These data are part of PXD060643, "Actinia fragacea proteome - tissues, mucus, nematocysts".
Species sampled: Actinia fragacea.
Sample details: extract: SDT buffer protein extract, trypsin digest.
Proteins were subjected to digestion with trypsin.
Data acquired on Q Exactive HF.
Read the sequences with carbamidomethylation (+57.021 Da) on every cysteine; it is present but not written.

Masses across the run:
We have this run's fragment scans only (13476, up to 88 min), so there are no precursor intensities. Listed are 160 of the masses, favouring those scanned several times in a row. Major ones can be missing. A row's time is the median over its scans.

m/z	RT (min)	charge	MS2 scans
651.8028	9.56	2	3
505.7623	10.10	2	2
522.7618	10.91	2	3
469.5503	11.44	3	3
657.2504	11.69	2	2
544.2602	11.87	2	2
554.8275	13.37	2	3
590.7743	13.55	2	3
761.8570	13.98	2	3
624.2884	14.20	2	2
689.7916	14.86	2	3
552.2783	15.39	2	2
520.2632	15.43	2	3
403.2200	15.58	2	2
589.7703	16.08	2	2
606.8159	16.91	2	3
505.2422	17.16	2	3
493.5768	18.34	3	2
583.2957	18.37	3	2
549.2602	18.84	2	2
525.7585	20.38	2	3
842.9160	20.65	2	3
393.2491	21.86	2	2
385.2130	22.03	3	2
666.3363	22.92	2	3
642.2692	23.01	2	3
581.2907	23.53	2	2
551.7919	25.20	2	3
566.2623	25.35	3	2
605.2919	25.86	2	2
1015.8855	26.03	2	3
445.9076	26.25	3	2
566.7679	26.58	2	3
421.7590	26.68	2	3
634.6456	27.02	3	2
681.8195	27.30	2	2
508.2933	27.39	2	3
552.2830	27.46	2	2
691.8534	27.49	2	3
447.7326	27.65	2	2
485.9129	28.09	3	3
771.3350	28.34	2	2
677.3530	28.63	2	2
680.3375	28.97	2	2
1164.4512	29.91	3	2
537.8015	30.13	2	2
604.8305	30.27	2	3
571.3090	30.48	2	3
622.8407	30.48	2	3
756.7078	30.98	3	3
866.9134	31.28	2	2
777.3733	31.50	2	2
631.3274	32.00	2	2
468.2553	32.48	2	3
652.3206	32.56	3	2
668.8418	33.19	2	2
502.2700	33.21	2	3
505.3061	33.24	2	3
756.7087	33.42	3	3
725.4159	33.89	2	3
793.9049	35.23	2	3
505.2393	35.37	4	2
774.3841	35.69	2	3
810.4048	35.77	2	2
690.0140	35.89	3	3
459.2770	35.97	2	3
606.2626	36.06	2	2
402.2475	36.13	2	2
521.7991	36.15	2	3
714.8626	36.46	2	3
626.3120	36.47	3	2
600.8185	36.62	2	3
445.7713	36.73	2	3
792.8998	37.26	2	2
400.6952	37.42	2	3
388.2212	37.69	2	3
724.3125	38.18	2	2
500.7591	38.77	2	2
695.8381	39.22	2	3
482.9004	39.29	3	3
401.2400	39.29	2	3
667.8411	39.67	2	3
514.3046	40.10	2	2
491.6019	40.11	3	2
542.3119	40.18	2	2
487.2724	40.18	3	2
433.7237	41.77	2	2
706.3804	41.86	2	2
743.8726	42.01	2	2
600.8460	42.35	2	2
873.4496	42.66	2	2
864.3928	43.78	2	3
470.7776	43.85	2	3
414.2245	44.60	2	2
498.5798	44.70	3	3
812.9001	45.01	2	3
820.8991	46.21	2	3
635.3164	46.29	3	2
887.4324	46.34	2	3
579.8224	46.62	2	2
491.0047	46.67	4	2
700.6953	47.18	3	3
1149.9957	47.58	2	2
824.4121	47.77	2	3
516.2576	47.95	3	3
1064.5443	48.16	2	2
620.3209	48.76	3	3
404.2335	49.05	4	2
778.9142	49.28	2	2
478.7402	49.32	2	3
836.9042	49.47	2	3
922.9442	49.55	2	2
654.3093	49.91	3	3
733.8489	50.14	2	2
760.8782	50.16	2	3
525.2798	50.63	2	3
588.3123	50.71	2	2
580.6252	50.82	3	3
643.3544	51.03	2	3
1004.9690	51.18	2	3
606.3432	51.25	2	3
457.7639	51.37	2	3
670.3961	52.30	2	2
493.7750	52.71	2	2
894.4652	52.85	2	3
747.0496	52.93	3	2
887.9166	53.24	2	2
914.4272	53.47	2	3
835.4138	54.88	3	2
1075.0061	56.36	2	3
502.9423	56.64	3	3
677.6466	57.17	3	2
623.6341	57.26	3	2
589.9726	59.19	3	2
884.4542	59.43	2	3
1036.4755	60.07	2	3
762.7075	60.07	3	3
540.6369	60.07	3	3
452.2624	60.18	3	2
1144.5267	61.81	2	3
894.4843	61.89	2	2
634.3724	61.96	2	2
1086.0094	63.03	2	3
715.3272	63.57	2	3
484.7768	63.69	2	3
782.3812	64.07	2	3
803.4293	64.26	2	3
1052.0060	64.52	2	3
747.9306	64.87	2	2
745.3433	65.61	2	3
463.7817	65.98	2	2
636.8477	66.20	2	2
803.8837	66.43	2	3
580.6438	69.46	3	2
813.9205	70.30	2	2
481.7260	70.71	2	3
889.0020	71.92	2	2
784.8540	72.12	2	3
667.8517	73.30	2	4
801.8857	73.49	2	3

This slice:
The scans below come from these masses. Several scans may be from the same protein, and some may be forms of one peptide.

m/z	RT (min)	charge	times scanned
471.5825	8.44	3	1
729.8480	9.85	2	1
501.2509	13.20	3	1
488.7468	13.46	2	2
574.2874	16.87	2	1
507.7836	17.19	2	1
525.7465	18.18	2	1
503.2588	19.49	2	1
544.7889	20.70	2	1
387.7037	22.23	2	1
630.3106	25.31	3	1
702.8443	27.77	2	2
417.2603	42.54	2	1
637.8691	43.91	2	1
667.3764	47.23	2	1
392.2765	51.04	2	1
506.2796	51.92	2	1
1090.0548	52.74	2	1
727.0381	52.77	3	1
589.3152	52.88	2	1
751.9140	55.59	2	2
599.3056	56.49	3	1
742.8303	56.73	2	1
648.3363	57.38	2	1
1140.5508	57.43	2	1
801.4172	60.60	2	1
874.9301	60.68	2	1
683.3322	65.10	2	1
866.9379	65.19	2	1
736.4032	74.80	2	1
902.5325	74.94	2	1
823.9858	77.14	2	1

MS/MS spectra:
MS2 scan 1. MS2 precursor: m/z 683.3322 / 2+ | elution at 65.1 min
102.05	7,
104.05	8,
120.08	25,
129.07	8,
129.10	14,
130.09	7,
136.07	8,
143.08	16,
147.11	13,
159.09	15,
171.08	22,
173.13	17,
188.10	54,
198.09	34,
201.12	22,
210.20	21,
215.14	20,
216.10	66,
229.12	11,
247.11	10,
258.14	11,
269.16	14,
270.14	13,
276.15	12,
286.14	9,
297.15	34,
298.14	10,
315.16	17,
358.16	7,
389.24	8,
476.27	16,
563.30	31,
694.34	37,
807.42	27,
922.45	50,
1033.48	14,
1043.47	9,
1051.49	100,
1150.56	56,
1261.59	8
Assignments: 147.11 y1 +K; 276.15 y2 +E; 389.24 y3 +L; 476.27 y4 +S; 563.30 y5 +S; 694.34 y6 +M; 807.42 y7 +I; 922.45 y8 +D; 1051.49 y9 +E; 1150.56 y10 +V; 216.10 b2 +NT; 315.16 b3 +V; 129.10 y1-H2O; 130.09 y1-NH3; 258.14 y2-H2O; 1033.48 y9-H2O; 198.09 b2-H2O; 297.15 b3-H2O; 298.14 b3-NH3; 188.10 a2; 173.13 internal-TV-CO; 201.12 internal-TV; 229.12 internal-VE; 358.16 internal-EDI; 102.05 imm. E; 104.05 imm. M
Putative peptide: NTVEDIMSSLEK (firm)

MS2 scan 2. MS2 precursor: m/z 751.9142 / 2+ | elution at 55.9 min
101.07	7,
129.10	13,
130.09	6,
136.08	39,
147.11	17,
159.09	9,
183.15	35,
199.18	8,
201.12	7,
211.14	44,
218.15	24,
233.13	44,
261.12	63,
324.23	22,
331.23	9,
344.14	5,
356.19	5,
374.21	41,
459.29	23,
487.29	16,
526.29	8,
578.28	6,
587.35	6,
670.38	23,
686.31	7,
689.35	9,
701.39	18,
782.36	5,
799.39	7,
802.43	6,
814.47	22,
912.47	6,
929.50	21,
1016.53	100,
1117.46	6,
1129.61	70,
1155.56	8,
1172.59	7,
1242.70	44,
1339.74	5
Assignments: 147.11 y1 +K; 218.15 y2 +A; 331.23 y3 +I; 459.29 y4 +Q; 587.35 y5 +Q; 701.39 y6 +N; 814.47 y7 +L; 929.50 y8 +D; 1016.53 y9 +S; 1129.61 y10 +L; 1242.70 y11 +L; 1339.74 y12 +P; 670.38 y12²⁺; 261.12 b2 +YP; 374.21 b3 +L; 487.29 b4 +L; 689.35 b6 +SD; 802.43 b7 +L; 1172.59 b10 +NQQ; 129.10 y1-H2O; 130.09 y1-NH3; 201.12 y2-NH3; 912.47 y8-NH3; 356.19 b3-H2O; 1155.56 b10-NH3; 233.13 a2; 183.15 internal-PL-CO; 211.14 internal-PL; 324.23 internal-PLL; 526.29 internal-PLLSD; 101.07 imm. Q; 136.08 imm. Y
Putative peptide: YPLLSDLNQQIAK (firm)

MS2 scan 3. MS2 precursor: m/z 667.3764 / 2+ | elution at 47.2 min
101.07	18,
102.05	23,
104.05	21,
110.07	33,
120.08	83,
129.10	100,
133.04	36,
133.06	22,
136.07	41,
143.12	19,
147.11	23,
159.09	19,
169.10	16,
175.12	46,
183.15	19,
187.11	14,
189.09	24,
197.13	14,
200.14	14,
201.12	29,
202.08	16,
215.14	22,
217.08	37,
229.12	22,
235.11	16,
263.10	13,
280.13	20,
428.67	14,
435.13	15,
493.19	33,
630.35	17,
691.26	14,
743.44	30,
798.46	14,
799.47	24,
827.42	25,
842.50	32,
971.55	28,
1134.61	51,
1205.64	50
Assignments: 175.12 y1 +R; 630.35 y5; 743.44 y6 +L; 842.50 y7 +V; 971.55 y8 +E; 1134.61 y9 +Y; 1205.64 y10 +A; 200.14 b2 +KA; 102.05 imm. E; 136.07 imm. Y
Putative peptide: KAYEVLNDILR (firm)

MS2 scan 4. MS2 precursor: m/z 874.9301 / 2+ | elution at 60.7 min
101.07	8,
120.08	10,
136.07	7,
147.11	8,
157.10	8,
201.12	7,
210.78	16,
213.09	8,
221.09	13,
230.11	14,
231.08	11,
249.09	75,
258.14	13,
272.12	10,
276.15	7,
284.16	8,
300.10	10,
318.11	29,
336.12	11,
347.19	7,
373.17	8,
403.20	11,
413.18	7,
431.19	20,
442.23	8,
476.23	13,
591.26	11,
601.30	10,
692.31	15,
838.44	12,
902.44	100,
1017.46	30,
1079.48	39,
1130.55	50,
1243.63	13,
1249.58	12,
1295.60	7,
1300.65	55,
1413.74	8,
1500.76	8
Assignments: 147.11 y1 +K; 1017.46 y9; 1130.55 y10 +L; 1243.63 y11 +I; 1300.65 y12 +G; 1413.74 y13 +I; 1500.76 y14 +S; 249.09 b2 +M[Oxidation]T; 336.12 b3 +S; 231.08 b2-H2O; 272.12 b3-CH4SO; 318.11 b3-H2O; 431.19 b4-H2O; 442.23 b5-CH4SO; 601.30 b6-H2O; 221.09 a2; 201.12 internal-SI; 258.14 internal-SIG
Putative peptide: M[Oxidation]TSIGILEPLTDEADK (good)

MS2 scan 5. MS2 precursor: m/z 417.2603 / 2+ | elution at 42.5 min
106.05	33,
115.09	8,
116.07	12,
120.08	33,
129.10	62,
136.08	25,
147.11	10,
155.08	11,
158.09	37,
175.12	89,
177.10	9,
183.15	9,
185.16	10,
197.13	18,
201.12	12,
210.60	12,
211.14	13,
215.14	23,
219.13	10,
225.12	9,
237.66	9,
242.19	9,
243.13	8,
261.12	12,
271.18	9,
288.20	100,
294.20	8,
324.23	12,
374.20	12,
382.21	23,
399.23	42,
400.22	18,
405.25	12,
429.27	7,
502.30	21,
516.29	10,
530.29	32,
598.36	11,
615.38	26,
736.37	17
Assignments: 106.05 y1 +S; 219.13 y2 +L; 429.27 y4 +PL; 242.19 b2 +LK; 405.25 b3 +Y; 502.30 b4 +P; 615.38 b5 +L; 201.12 y2-H2O; 598.36 b5-NH3; 136.08 imm. Y
Putative peptide: LKYPLLS (good)

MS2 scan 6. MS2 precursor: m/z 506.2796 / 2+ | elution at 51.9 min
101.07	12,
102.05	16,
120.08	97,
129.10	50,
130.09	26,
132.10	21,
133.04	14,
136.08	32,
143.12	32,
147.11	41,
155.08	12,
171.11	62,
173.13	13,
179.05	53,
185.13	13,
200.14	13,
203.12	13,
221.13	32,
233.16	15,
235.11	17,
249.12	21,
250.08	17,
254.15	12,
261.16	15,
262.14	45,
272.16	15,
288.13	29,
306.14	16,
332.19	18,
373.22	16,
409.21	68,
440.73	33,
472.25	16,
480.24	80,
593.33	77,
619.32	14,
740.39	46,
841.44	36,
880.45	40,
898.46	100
Assignments: 147.11 y1 +K; 262.14 y2 +D; 409.21 y3 +F; 480.24 y4 +A; 593.33 y5 +L; 740.39 y6 +F; 841.44 y7 +T; 898.46 y8 +G; 171.11 b2 +IG; 272.16 b3 +T; 129.10 y1-H2O; 130.09 y1-NH3; 880.45 y8-H2O; 440.73 y8-H2O²⁺; 254.15 b3-H2O; 143.12 a2; 185.13 internal-LA; 221.13 internal-TF-CO; 233.16 internal-FL-CO; 249.12 internal-TF; 261.16 internal-FL; 288.13 internal-GTF-H2O; 306.14 internal-GTF; 332.19 internal-FLA; 120.08 imm. F
Putative peptide: IGTFLAFDK (firm)

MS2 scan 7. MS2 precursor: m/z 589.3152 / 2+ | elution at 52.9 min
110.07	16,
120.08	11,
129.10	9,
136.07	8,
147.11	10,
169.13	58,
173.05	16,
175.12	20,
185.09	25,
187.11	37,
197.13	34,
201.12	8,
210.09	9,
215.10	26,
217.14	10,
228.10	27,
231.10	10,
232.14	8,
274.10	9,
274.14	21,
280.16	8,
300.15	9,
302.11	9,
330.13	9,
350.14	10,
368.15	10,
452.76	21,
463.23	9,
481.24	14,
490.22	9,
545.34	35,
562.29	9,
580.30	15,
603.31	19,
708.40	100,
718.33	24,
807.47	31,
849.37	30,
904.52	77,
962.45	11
Assignments: 175.12 y1 +R; 232.14 y2 +G; 545.34 y5 +SIL; 708.40 y6 +Y; 807.47 y7 +V; 904.52 y8 +P; 452.76 y8²⁺; 173.05 b2 +DG; 274.10 b3 +T; 580.30 precursor-H2O²⁺; 169.13 internal-PV-CO; 197.13 internal-PV; 201.12 internal-SI; 136.07 imm. Y
Putative peptide: DGTPVYSILGR (firm)

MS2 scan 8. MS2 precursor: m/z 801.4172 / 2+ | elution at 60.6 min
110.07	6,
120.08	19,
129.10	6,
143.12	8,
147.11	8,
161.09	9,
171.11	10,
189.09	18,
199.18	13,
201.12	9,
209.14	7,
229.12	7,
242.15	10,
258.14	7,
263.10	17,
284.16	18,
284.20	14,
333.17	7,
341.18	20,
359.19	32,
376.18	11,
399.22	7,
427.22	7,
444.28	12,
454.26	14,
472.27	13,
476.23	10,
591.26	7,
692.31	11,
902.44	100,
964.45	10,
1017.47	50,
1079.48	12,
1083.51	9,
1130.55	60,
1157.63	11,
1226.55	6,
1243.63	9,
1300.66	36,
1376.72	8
Relative to scan 4, this peptide measures about 147.03 Da lighter. Shared peaks include scan 4's y1, y9, y10, y11 and y12.
Assignments: 147.11 y1 +K; 333.17 y3 +AD; 1017.47 y9; 1130.55 y10 +L; 1243.63 y11 +I; 1300.66 y12 +G; 189.09 b2 +TS; 359.19 b4 +IG; 472.27 b5 +I; 129.10 y1-H2O; 284.16 b3-H2O; 341.18 b4-H2O; 454.26 b5-H2O; 161.09 a2; 444.28 a5; 143.12 internal-IG-CO; 171.11 internal-IG; 201.12 internal-SI; 258.14 internal-SIG; 284.20 internal-IGI; 427.22 internal-PLTD
Putative peptide: TSIGILEPLTDEADK (firm)

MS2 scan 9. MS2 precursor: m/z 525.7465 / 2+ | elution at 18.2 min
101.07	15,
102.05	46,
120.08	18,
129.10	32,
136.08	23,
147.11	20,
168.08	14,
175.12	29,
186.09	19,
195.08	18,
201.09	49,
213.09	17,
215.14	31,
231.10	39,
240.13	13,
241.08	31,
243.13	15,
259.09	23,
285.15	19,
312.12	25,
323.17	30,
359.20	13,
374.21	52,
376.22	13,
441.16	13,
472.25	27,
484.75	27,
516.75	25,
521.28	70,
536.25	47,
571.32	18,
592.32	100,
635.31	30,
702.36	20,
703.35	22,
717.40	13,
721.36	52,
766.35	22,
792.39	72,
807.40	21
Assignments: no assignments
Putative peptide: none found

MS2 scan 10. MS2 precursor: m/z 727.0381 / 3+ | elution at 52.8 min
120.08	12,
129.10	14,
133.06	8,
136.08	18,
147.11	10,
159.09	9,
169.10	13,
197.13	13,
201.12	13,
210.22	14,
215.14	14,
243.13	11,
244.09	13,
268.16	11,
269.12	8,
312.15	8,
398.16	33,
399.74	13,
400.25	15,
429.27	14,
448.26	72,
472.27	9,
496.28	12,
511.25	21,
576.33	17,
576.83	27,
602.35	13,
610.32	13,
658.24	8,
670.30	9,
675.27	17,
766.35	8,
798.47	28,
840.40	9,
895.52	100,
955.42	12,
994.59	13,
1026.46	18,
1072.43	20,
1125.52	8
Assignments: 147.11 y1 +K; 400.25 y4 +PVG; 602.35 y6 +TT; 798.47 y8 +PV; 399.74 y8²⁺; 895.52 y9 +P; 448.26 y9²⁺; 994.59 y10 +V; 675.27 b6; 1072.43 b10; 129.10 y1-H2O; 658.24 b6-NH3; 197.13 internal-VP; 201.12 internal-VT; 215.14 internal-EI-CO; 243.13 internal-EI; 244.09 internal-NE; 268.16 internal-IPG; 269.12 internal-PGN; 398.16 internal-PGNE; 496.28 internal-PPVTT; 511.25 internal-PGNEI; 610.32 internal-PGNEIV
Putative peptide: ESANCIPGNEIVPPVTTPVGK (good)

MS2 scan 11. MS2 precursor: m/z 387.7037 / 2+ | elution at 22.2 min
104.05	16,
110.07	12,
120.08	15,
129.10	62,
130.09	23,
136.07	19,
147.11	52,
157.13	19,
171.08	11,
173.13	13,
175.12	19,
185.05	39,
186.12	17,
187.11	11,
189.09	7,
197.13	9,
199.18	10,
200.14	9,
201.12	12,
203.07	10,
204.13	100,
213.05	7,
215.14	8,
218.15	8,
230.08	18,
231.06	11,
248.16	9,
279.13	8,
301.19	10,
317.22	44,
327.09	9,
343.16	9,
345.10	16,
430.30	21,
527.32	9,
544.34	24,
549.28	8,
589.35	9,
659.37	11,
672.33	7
Assignments: 147.11 y1 +K; 218.15 y2 +A; 317.22 y3 +V; 430.30 y4 +I; 659.37 y6 +ND; 230.08 b2 +DN; 345.10 b3 +D; 129.10 y1-H2O; 130.09 y1-NH3; 200.14 y2-H2O; 201.12 y2-NH3; 527.32 y5-H2O; 213.05 b2-NH3; 327.09 b3-H2O; 343.16 internal-NDI
Putative peptide: DNDIVAK (firm)

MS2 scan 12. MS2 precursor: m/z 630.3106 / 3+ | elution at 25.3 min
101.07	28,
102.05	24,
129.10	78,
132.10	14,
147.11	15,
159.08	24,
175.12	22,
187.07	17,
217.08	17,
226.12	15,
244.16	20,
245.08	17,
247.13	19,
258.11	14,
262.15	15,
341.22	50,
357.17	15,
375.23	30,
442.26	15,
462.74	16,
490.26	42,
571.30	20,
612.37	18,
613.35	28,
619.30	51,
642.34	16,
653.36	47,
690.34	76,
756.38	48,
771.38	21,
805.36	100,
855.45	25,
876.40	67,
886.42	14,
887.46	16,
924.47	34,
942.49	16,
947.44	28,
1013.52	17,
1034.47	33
Assignments: 175.12 y1 +R; 262.15 y2 +S; 375.23 y3 +I; 490.26 y4 +D; 619.30 y5 +E; 690.34 y6 +A; 805.36 y7 +D; 876.40 y8 +A; 947.44 y9 +A; 1034.47 y10 +S; 756.38 b7; 855.45 b8 +V; 942.49 b9 +S; 1013.52 b10 +A; 924.47 b9-H2O; 462.74 b9-H2O²⁺; 159.08 internal-SA; 187.07 internal-AD; 217.08 internal-ED-CO; 226.12 internal-PQ; 245.08 internal-ED; 258.11 internal-AAD; 101.07 imm. Q; 102.05 imm. E
Putative peptide: KAPQTSE[Methyl]VSAADAEDISR (fair)

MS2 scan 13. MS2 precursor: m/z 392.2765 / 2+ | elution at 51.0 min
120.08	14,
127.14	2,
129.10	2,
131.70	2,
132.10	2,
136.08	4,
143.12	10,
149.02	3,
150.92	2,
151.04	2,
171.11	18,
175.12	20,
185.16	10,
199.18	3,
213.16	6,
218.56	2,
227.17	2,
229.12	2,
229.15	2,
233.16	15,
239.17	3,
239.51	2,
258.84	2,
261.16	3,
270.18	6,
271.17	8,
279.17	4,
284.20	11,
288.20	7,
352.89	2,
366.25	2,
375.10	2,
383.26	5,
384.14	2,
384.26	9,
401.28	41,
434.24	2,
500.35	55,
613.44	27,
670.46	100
Assignments: 175.12 y1 +R; 288.20 y2 +L; 401.28 y3 +L; 500.35 y4 +V; 613.44 y5 +L; 670.46 y6 +G; 171.11 b2 +LG; 284.20 b3 +L; 383.26 b4 +V; 271.17 y2-NH3; 384.26 y3-NH3; 143.12 a2; 185.16 internal-LV-CO; 199.18 internal-LL-CO; 213.16 internal-LV; 227.17 internal-LL; 270.18 internal-GLV
Putative peptide: LGLVLLR (firm)

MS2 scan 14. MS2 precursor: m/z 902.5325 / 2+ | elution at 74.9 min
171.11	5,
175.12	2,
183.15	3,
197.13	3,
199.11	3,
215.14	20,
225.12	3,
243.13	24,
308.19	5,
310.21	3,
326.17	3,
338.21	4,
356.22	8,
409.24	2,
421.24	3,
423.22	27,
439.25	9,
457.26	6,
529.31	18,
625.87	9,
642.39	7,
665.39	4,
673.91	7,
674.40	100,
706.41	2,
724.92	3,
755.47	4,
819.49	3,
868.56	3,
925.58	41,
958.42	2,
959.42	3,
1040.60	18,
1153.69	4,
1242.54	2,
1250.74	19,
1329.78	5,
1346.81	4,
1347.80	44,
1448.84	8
Assignments: 175.12 y1 +R; 529.31 y5; 642.39 y6 +L; 755.47 y7 +I; 868.56 y8 +L; 925.58 y9 +G; 1040.60 y10 +N[Deamidated]; 1153.69 y11 +L; 1250.74 y12 +P; 625.87 y12²⁺; 1347.80 y13 +P; 674.40 y13²⁺; 1448.84 y14 +T; 724.92 y14²⁺; 243.13 b2 +EL; 356.22 b3 +I; 457.26 b4 +T; 1329.78 y13-H2O; 665.39 y13-H2O²⁺; 225.12 b2-H2O; 338.21 b3-H2O; 439.25 b4-H2O; 215.14 a2; 171.11 internal-GL; 199.11 internal-TP; 308.19 internal-PPL; 326.17 internal-PLN[Deamidated]; 409.24 internal-ITPP; 423.22 internal-PPLN[Deamidated]
Putative peptide: ELITPPLN[Deamidated]GLILPGVTR (firm)

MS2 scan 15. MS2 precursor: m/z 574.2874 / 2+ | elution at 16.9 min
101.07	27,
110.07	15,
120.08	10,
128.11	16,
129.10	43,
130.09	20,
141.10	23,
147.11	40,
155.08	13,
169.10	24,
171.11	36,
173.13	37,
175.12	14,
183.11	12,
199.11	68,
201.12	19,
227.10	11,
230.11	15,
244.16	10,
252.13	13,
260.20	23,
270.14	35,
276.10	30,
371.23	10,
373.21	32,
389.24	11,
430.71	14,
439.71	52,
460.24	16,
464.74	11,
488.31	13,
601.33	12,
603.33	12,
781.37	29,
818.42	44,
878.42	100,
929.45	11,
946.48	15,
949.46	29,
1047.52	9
Assignments: 147.11 y1 +K; 373.21 y3 +PE; 460.24 y4 +S; 781.37 y7 +GTY; 878.42 y8 +P; 439.71 y8²⁺; 949.46 y9 +A; 199.11 b2 +TP; 270.14 b3 +A; 129.10 y1-H2O; 130.09 y1-NH3; 430.71 y8-H2O²⁺; 252.13 b3-H2O; 171.11 a2; 141.10 internal-PA-CO; 155.08 internal-PG; 169.10 internal-PA; 227.10 internal-PE
Putative peptide: TPAPGTYSPEK (firm)

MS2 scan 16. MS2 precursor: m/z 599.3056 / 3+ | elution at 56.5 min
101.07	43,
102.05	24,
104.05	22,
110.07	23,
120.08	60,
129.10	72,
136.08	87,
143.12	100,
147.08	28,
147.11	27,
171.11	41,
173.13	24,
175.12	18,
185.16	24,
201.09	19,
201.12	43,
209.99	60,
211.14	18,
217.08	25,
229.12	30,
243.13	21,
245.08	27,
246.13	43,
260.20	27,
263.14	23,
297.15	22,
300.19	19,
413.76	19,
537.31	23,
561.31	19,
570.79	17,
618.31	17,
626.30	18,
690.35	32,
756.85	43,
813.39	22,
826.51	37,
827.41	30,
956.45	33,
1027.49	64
Assignments: 175.12 y1 +R; 561.31 y5; 690.35 y6 +E; 827.41 y7 +H; 956.45 y8 +E; 1027.49 y9 +A; 570.79 y10²⁺ +I; 756.85 y13²⁺ +DEQ; 813.39 y14²⁺ +I; 171.11 b2 +GL; 626.30 y11-NH3²⁺; 143.12 a2; 101.07 imm. Q; 102.05 imm. E; 104.05 imm. M; 110.07 imm. H
Putative peptide: GLIDEQIAEHELAMAR (firm)

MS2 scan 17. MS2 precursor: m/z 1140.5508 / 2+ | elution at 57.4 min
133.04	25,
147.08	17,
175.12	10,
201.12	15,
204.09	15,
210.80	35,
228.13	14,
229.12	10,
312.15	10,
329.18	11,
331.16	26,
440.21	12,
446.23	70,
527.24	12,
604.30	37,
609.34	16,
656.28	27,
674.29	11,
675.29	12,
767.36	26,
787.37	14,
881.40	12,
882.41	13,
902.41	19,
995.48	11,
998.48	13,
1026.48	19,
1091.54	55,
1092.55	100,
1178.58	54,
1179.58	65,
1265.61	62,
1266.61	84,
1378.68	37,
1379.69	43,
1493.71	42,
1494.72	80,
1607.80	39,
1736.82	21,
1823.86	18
Assignments: 175.12 y1 +R; 446.23 y4 +PSS; 604.30 y6 +GT; 767.36 y7 +Y; 881.40 y8 +N; 1091.54 y10 +PL; 1178.58 y11 +S; 1265.61 y12 +S; 1378.68 y13 +L; 1493.71 y14 +D; 228.13 b3 +AGV; 674.29 b7; 787.37 b8 +I; 902.41 b9 +D; 440.21 b5-H2O; 527.24 b6-H2O; 656.28 b7-H2O; 201.12 internal-LS; 229.12 internal-VE; 882.41 y8 M+1; 1179.58 y11 M+1; 1266.61 y12 M+1; 1379.69 y13 M+1
Putative peptide: AGVETSEIDLSSPLNYGTPSSR (firm)

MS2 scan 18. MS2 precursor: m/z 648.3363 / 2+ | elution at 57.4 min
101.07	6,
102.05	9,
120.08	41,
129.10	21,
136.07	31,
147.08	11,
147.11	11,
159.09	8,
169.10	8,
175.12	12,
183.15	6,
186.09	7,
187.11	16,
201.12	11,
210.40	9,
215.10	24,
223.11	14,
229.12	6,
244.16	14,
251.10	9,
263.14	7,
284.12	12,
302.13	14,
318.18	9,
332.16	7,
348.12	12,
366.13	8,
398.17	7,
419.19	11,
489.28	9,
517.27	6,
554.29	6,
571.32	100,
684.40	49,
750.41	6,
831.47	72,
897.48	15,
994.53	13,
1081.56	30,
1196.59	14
Assignments: 175.12 y1 +R; 571.32 y5; 684.40 y6 +L; 831.47 y7 +F; 994.53 y8 +Y; 1081.56 y9 +S; 1196.59 y10 +D; 215.10 b2 +VD; 302.13 b3 +S; 554.29 y5-NH3; 284.12 b3-H2O; 187.11 a2; 223.11 internal-SY-CO; 251.10 internal-SY; 348.12 internal-DSY-H2O; 366.13 internal-DSY; 398.17 internal-SYF; 102.05 imm. E; 120.08 imm. F; 136.07 imm. Y
Putative peptide: VDSYFLPLGER (firm)

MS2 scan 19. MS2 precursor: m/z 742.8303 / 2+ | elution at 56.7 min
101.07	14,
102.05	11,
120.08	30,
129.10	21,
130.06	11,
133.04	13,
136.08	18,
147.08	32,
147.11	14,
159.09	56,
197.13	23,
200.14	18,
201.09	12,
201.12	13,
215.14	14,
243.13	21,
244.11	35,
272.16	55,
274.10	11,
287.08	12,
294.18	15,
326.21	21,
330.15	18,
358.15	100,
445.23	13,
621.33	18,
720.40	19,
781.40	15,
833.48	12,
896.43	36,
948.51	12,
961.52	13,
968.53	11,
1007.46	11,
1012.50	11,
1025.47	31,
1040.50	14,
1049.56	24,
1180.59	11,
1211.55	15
Assignments: 147.11 y1 +K; 294.18 y2 +F; 781.40 y7; 896.43 y8 +D; 1025.47 y9 +E; 1211.55 y10 +W; 274.10 b3 +DGT; 129.10 y1-H2O; 1007.46 y9-H2O; 102.05 imm. E; 120.08 imm. F; 159.09 imm. W
Putative peptide: DGTWEDSATEVFK (firm)

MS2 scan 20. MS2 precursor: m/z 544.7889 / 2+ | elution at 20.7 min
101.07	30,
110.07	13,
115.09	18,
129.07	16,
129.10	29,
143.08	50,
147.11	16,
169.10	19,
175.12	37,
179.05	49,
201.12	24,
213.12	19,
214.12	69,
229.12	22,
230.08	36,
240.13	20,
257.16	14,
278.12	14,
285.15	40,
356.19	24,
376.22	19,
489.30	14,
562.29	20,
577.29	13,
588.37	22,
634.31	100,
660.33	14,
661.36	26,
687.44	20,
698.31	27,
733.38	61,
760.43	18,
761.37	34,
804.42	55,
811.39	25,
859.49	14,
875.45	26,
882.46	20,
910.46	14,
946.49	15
Assignments: 175.12 y1 +R; 577.29 y5; 634.31 y6 +G; 733.38 y7 +V; 804.42 y8 +A; 875.45 y9 +A; 946.49 y10 +A; 143.08 b2 +AA; 214.12 b3 +A; 285.15 b4 +A; 356.19 b5 +A; 115.09 a2; 257.16 a4; 201.12 internal-SL
Putative peptide: AAAAAVGSLSDR (firm)
Probable second peptide in the scan: GADSAVVITQK, 2+, precursor 544.80. Ions: 129.07 b2; 147.11 y1; 376.22 y3; 489.30 y4; 588.37 y5; 687.44 y6

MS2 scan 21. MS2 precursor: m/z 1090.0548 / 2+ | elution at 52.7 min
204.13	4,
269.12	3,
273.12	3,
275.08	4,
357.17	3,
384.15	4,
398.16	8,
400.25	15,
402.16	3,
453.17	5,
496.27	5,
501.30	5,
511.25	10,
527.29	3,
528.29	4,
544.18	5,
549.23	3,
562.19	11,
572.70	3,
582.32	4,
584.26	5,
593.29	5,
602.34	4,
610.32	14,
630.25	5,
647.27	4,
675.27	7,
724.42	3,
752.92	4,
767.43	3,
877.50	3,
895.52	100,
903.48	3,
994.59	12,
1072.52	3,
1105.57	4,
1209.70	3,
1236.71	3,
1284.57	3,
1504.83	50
Same neutral mass as scan 10, in a different charge state and at about the same time. Shared peaks include scan 10's b6, y4, y6, y9 and y10.
Assignments: 204.13 y2 +GK; 400.25 y4 +PV; 501.30 y5 +T; 602.34 y6 +T; 895.52 y9 +PPV; 994.59 y10 +V; 1236.71 y12 +EI; 1504.83 y15 +PGN; 752.92 y15²⁺; 402.16 b4; 562.19 b5 +C; 675.27 b6 +I; 1284.57 b12; 877.50 y9-H2O; 384.15 b4-H2O; 544.18 b5-H2O; 647.27 a6; 269.12 internal-PGN; 273.12 internal-SAN; 275.08 internal-NC; 357.17 internal-NEI; 398.16 internal-PGNE; 496.27 internal-PPVTT; 511.25 internal-PGNEI; 610.32 internal-PGNEIV
Putative peptide: ESANCIPGNEIVPPVTTPVGK (firm)

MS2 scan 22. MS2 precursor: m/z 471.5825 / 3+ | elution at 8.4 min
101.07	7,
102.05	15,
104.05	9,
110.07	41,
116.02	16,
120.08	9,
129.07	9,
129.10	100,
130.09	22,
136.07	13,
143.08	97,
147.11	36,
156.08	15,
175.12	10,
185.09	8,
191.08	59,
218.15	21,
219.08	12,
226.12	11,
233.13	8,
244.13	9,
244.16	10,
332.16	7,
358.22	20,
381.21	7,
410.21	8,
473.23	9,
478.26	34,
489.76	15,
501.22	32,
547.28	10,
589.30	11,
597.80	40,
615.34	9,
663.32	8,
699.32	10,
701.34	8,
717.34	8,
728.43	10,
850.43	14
Assignments: 147.11 y1 +K; 244.16 y2 +P; 615.34 y5 +ENK; 728.43 y6 +L; 501.22 b4; 129.10 y1-H2O; 130.09 y1-NH3; 473.23 a4; 102.05 imm. E
Putative peptide: RSPCPSLENKPK (good)

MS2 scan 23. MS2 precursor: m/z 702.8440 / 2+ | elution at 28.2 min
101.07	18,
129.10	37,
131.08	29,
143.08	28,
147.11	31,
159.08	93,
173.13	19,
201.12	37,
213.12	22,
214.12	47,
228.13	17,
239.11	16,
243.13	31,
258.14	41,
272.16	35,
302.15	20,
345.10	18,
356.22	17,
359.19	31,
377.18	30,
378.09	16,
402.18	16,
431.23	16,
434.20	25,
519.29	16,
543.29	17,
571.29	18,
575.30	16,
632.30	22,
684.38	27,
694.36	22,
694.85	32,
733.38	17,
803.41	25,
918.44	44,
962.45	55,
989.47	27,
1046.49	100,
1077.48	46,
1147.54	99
Assignments: 147.11 y1 +K; 575.30 y5; 803.41 y7 +VE; 918.44 y8 +D; 989.47 y9 +A; 1046.49 y10 +G; 1147.54 y11 +T; 159.08 b2 +SA; 258.14 b3 +V; 359.19 b4 +T; 129.10 y1-H2O; 131.08 a2; 173.13 internal-VT-CO; 201.12 internal-VT; 272.16 internal-AVT
Putative peptide: SAVTGADVEEEAVK (firm)

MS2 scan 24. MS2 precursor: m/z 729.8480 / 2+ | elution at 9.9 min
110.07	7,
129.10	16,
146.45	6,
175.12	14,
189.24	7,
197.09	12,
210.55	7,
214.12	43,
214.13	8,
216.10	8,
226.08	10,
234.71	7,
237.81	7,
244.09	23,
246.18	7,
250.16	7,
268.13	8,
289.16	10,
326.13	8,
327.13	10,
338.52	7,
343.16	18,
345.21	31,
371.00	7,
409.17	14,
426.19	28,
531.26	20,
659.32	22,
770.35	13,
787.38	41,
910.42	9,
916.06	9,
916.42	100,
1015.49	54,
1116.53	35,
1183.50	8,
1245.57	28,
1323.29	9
Assignments: 175.12 y1 +R; 289.16 y2 +N; 531.26 y4 +NQ; 659.32 y5 +Q; 787.38 y6 +Q; 916.42 y7 +E; 1015.49 y8 +V; 1116.53 y9 +T; 1245.57 y10 +E; 214.12 b2 +VN; 343.16 b3 +E; 770.35 y6-NH3; 197.09 b2-NH3; 326.13 b3-NH3; 426.19 b4-H2O; 910.42 b8-H2O; 216.10 internal-NE-CO; 226.08 internal-NE-H2O; 244.09 internal-NE
Putative peptide: VNETVEQQNQNR (firm)

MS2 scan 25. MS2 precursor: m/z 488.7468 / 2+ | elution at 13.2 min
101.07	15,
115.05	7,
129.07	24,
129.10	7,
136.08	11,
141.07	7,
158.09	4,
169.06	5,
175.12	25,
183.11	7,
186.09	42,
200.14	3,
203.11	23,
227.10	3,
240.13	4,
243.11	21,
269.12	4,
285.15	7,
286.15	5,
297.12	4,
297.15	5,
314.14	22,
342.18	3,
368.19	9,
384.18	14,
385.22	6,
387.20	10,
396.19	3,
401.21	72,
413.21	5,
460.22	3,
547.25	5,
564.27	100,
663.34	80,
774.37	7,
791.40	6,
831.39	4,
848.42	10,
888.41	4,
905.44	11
Assignments: 175.12 y1 +R; 401.21 y3 +PE; 564.27 y4 +Y; 663.34 y5 +V; 791.40 y6 +Q; 848.42 y7 +G; 905.44 y8 +G; 129.07 b2 +AG; 186.09 b3 +G; 314.14 b4 +Q; 413.21 b5 +V; 286.15 y2-H2O; 384.18 y3-NH3; 547.25 y4-NH3; 774.37 y6-NH3; 387.20 y6-H2O²⁺; 831.39 y7-NH3; 888.41 y8-NH3; 297.12 b4-NH3; 396.19 b5-NH3; 101.07 a2; 158.09 a3; 385.22 a5; 115.05 internal-GG; 227.10 internal-PE; 243.11 internal-GGQ; 285.15 internal-GQV; 342.18 internal-GGQV; 136.08 imm. Y
Putative peptide: AGGQVYPER (firm)

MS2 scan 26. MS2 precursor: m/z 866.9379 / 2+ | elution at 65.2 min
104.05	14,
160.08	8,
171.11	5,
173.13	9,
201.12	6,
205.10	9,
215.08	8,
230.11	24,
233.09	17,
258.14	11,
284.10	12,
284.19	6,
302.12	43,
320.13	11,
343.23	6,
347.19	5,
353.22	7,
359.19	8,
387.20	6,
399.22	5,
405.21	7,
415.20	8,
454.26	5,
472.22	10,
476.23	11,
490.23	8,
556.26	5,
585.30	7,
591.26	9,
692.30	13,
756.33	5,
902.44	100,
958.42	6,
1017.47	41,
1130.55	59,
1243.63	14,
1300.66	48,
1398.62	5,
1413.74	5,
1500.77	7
Against scan 4, the neutral mass is about 15.98 Da lighter. The peaks in common include scan 4's y9, y10, y11, y12, y13 and y14.
Assignments: 1017.47 y9; 1130.55 y10 +L; 1243.63 y11 +I; 1300.66 y12 +G; 1413.74 y13 +I; 1500.77 y14 +S; 233.09 b2 +MT; 320.13 b3 +S; 490.23 b5 +IG; 215.08 b2-H2O; 302.12 b3-H2O; 415.20 b4-H2O; 472.22 b5-H2O; 585.30 b6-H2O; 205.10 a2; 171.11 internal-IG; 173.13 internal-SI-CO; 201.12 internal-SI; 258.14 internal-SIG; 284.19 internal-IGI; 359.19 internal-TSIG; 556.26 internal-PLTDE; 104.05 imm. M
Putative peptide: MTSIGILEPLTDEADK (good)

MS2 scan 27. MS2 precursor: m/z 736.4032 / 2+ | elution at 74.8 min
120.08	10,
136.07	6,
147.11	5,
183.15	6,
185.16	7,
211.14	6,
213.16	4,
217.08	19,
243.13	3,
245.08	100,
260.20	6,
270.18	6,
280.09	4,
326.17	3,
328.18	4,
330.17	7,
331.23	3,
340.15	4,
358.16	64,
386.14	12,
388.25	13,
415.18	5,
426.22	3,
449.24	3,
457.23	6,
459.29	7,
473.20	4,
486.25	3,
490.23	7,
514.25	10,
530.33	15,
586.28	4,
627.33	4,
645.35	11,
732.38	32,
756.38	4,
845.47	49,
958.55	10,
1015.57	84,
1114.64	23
Assignments: 147.11 y1 +K; 260.20 y2 +L; 331.23 y3 +A; 388.25 y4 +G; 459.29 y5 +A; 530.33 y6 +A; 645.35 y7 +D; 732.38 y8 +S; 845.47 y9 +L; 958.55 y10 +I; 1015.57 y11 +G; 1114.64 y12 +V; 245.08 b2 +DE; 358.16 b3 +L; 457.23 b4 +V; 514.25 b5 +G; 627.33 b6 +I; 340.15 b3-H2O; 217.08 a2; 330.17 a3; 486.25 a5; 185.16 internal-LV-CO; 213.16 internal-LV; 243.13 internal-EL; 270.18 internal-LVG
Putative peptide: DELVGILSDAAGALK (firm)

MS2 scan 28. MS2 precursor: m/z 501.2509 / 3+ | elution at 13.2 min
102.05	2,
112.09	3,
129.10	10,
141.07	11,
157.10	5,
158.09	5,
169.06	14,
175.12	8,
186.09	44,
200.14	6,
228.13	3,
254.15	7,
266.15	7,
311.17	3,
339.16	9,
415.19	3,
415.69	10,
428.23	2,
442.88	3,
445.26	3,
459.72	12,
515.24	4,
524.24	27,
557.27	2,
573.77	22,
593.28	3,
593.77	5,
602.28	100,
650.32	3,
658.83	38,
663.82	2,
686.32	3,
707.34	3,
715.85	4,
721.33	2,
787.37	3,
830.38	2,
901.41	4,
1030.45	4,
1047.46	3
Assignments: 175.12 y1 +R; 787.37 y7; 1047.46 y9 +IM[Oxidation]; 524.24 y9²⁺; 602.28 y10²⁺ +R; 658.83 y11²⁺ +L; 186.09 b2 +NA; 557.27 b10²⁺; 1030.45 y9-NH3; 515.24 y9-H2O²⁺; 593.28 y10-H2O²⁺; 593.77 y10-NH3²⁺; 650.32 y11-NH3²⁺; 169.06 b2-NH3; 158.09 a2; 129.10 internal-GV-CO; 157.10 internal-GV; 102.05 imm. E; 112.09 imm. R-NH3
Putative peptide: NALRIM[Oxidation]DPEGVDR (good)

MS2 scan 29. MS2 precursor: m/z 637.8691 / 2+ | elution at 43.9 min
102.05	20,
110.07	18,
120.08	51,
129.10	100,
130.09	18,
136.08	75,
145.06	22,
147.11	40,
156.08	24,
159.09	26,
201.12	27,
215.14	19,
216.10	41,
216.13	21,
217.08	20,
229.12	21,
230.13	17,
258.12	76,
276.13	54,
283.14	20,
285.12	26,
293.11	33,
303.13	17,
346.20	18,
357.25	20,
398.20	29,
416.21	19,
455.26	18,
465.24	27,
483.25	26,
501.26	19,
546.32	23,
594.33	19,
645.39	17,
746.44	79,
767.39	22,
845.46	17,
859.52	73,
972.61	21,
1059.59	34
Assignments: 147.11 y1 +K; 546.32 y5; 645.39 y6 +V; 746.44 y7 +T; 859.52 y8 +I; 972.61 y9 +L; 145.06 b2 +SG; 216.10 b3 +A; 303.13 b4 +S; 416.21 b5 +L; 129.10 y1-H2O; 130.09 y1-NH3; 285.12 b4-H2O; 398.20 b5-H2O
Putative peptide: SGASLITVSNVVK (firm)

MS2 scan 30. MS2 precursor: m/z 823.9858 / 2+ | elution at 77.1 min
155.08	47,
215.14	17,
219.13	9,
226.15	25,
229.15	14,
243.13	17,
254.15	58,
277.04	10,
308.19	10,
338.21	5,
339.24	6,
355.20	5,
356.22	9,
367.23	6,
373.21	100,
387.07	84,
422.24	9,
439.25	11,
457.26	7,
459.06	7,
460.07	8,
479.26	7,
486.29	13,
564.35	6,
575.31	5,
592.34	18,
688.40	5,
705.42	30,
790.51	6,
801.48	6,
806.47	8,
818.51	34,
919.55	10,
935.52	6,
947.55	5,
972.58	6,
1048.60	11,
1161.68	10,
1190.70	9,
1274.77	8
Against scan 14, the neutral mass is about 157.09 Da lighter. Shared peaks include that scan's b2, b3 and b4. Shifted by that mass: that scan's y13 to 1190.70 (y12 here).
Assignments: 219.13 y2 +VT; 373.21 y4 +PG; 486.29 y5 +L; 1190.70 y12; 243.13 b2 +EL; 356.22 b3 +I; 457.26 b4 +T; 935.52 b9; 1048.60 b10 +L; 1161.68 b11 +I; 1274.77 b12 +L; 355.20 y4-H2O; 338.21 b3-H2O; 439.25 b4-H2O; 215.14 a2; 254.15 internal-PGV; 308.19 internal-PPL; 367.23 internal-LPGV; 422.24 internal-PPLN; 479.26 internal-PPLNG; 592.34 internal-PPLNGL
Putative peptide: ELITPPLNGLILPGVT (firm)

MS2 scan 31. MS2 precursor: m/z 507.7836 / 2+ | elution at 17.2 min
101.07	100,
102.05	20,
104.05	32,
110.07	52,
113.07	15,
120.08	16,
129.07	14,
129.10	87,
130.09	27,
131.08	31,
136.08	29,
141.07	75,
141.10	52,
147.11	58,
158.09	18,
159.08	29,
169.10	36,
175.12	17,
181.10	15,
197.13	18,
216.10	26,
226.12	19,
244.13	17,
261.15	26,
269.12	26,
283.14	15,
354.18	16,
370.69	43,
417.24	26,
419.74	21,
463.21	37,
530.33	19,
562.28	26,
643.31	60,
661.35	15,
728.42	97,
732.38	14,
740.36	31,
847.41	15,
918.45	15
Assignments: 147.11 y1 +K; 261.15 y2 +N; 417.24 y4 +GV; 530.33 y5 +L; 728.42 y7 +PT; 159.08 b2 +GT; 129.10 y1-H2O; 130.09 y1-NH3; 244.13 y2-NH3; 419.74 y8-H2O²⁺; 141.07 b2-H2O; 269.12 b3-H2O; 131.08 a2; 101.07 imm. Q
Putative peptide: GTQPTLGVNK (firm)

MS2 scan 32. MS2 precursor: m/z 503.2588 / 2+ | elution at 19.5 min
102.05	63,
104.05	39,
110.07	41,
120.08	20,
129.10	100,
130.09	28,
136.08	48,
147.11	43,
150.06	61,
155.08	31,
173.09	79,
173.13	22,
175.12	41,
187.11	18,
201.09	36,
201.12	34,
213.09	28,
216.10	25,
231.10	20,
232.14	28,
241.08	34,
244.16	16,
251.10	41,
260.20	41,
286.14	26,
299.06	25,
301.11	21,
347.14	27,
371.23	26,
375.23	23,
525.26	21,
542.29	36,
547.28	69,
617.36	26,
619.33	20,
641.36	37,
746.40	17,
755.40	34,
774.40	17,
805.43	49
Assignments: 147.11 y1 +K; 260.20 y2 +L; 619.33 y5 +ETE; 805.43 y7 +SV; 201.09 b2 +AE; 129.10 y1-H2O; 130.09 y1-NH3; 371.23 y3-H2O; 173.09 a2; 102.05 imm. E
Putative peptide: AESVETELK (fair)

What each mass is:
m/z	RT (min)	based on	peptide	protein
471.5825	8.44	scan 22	RSPCPSLENKPK	Caspase-3-like (A0A6P8J0G4)
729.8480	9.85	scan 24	VNETVEQQNQNR	Glutamic acid-rich protein-like (A0A6P8HPD5)
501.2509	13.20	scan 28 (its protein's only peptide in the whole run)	NALRIM[Oxidation]DPEGVDR	LOW QUALITY PROTEIN: uncharacterized protein LOC116308840 (A0A6P8J635) (rests on one peptide)
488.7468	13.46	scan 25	AGGQVYPER	thioredoxin-dependent peroxiredoxin (A0A6P8IL11)
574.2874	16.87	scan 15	TPAPGTYSPEK	Outer dense fiber protein 3-like (A0A6P8ID52)
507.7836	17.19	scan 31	GTQPTLGVNK	Branched-chain-amino-acid aminotransferase (A0A6P8J2J0)
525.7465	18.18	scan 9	unlabelled	-
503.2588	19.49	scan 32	AESVETELK (uncertain)	Cilia- and flagella-associated protein 157 (A0A6P8IRC1), if the peptide is right
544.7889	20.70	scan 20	AAAAAVGSLSDR	Clustered mitochondria protein homolog (A0A6P8HDI2)
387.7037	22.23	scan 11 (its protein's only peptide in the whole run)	DNDIVAK	dCMP deaminase (A0A6P8IAD1) (rests on one peptide)
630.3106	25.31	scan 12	KAPQTSE[Methyl]VSAADAEDISR (uncertain)	Clustered mitochondria protein homolog (A0A6P8HDI2), if the peptide is right
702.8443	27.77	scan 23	SAVTGADVEEEAVK	Clustered mitochondria protein homolog (A0A6P8HDI2)
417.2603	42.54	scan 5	LKYPLLS	thioredoxin-dependent peroxiredoxin (A0A6P8IL11)
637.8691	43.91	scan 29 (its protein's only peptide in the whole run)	SGASLITVSNVVK	Purple acid phosphatase (A0A6P8HI72) (rests on one peptide)
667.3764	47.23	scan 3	KAYEVLNDILR	RNA-binding protein RO60 (A0A6P8HZQ9)
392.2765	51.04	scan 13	LGLVLLR	Small nuclear ribonucleoprotein-associated protein (A0A6P8I669)
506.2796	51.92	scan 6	IGTFLAFDK	Small nuclear ribonucleoprotein-associated protein (A0A6P8I669)
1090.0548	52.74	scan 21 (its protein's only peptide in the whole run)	ESANCIPGNEIVPPVTTPVGK	Deaminated glutathione amidase-like (A0A6P8I0L1) (rests on one peptide)
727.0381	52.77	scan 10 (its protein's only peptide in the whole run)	ESANCIPGNEIVPPVTTPVGK	Deaminated glutathione amidase-like (A0A6P8I0L1) (rests on one peptide)
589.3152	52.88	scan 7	DGTPVYSILGR	Outer dense fiber protein 3-like (A0A6P8ID52)
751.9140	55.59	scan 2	YPLLSDLNQQIAK	thioredoxin-dependent peroxiredoxin (A0A6P8IL11)
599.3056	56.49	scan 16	GLIDEQIAEHELAMAR	Uncharacterized protein LOC116303040 (A0A6P8INE8)
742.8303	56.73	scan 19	DGTWEDSATEVFK	Uncharacterized protein LOC116303040 (A0A6P8INE8)
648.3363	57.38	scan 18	VDSYFLPLGER	3-hydroxyisobutyryl-CoA hydrolase, mitochondrial (A0A6P8HL99)
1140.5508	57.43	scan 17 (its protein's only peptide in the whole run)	AGVETSEIDLSSPLNYGTPSSR	DNA replication licensing factor MCM4 (A0A6P8I6H4) (rests on one peptide)
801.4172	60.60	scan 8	TSIGILEPLTDEADK	RNA-binding protein RO60 (A0A6P8HZQ9)
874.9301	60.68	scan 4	M[Oxidation]TSIGILEPLTDEADK	RNA-binding protein RO60 (A0A6P8HZQ9)
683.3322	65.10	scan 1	NTVEDIMSSLEK	3-hydroxyisobutyryl-CoA hydrolase, mitochondrial (A0A6P8HL99)
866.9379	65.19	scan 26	MTSIGILEPLTDEADK	RNA-binding protein RO60 (A0A6P8HZQ9)
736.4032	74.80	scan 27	DELVGILSDAAGALK	Cilia- and flagella-associated protein 157 (A0A6P8IRC1)
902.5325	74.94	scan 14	ELITPPLN[Deamidated]GLILPGVTR	Branched-chain-amino-acid aminotransferase (A0A6P8J2J0)
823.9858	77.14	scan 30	ELITPPLNGLILPGVT	Branched-chain-amino-acid aminotransferase (A0A6P8J2J0)

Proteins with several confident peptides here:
- Scans 1 and 18: 2 peptides of 3-hydroxyisobutyryl-CoA hydrolase, mitochondrial (LOC116292511, A0A6P8HL99, Actinia tenebrosa). These scans cover residues 277-288 and 374-384 of its 388 residues.
- Scans 2, 5 and 25: 3 peptides of thioredoxin-dependent peroxiredoxin (LOC116302337, A0A6P8IL11, Actinia tenebrosa). These scans cover residues 43-51 and 157-171 of its 262 residues.
- Scans 3, 4, 8 and 26: 3 peptides of RNA-binding protein RO60 (LOC116296927, A0A6P8HZQ9, Actinia tenebrosa). These scans cover residues 127-137 and 303-318 of its 556 residues.
- Scans 6 and 13: 2 peptides of Small nuclear ribonucleoprotein-associated protein (LOC116299554, A0A6P8I669, Actinia tenebrosa). These scans cover residues 29-37 and 68-74 of its 245 residues.
- Scans 7 and 15: 2 peptides of Outer dense fiber protein 3-like (LOC116299420, A0A6P8ID52, Actinia tenebrosa). These scans cover residues 79-89 and 98-108 of its 253 residues.
- Scans 14, 30 and 31: 3 peptides of Branched-chain-amino-acid aminotransferase (LOC116306378, A0A6P8J2J0, Actinia tenebrosa). These scans cover residues 71-80 and 178-194 of its 232 residues.
- Scans 16 and 19: 2 peptides of Uncharacterized protein LOC116303040 (LOC116303040, A0A6P8INE8, Actinia tenebrosa). These scans cover residues 208-223 and 385-397 of its 1080 residues.
- Scans 20 and 23: 2 peptides of Clustered mitochondria protein homolog (LOC116288106, A0A6P8HDI2, Actinia tenebrosa). These scans cover residues 187-200 and 740-751 of its 1310 residues. Scan 12 may belong here too.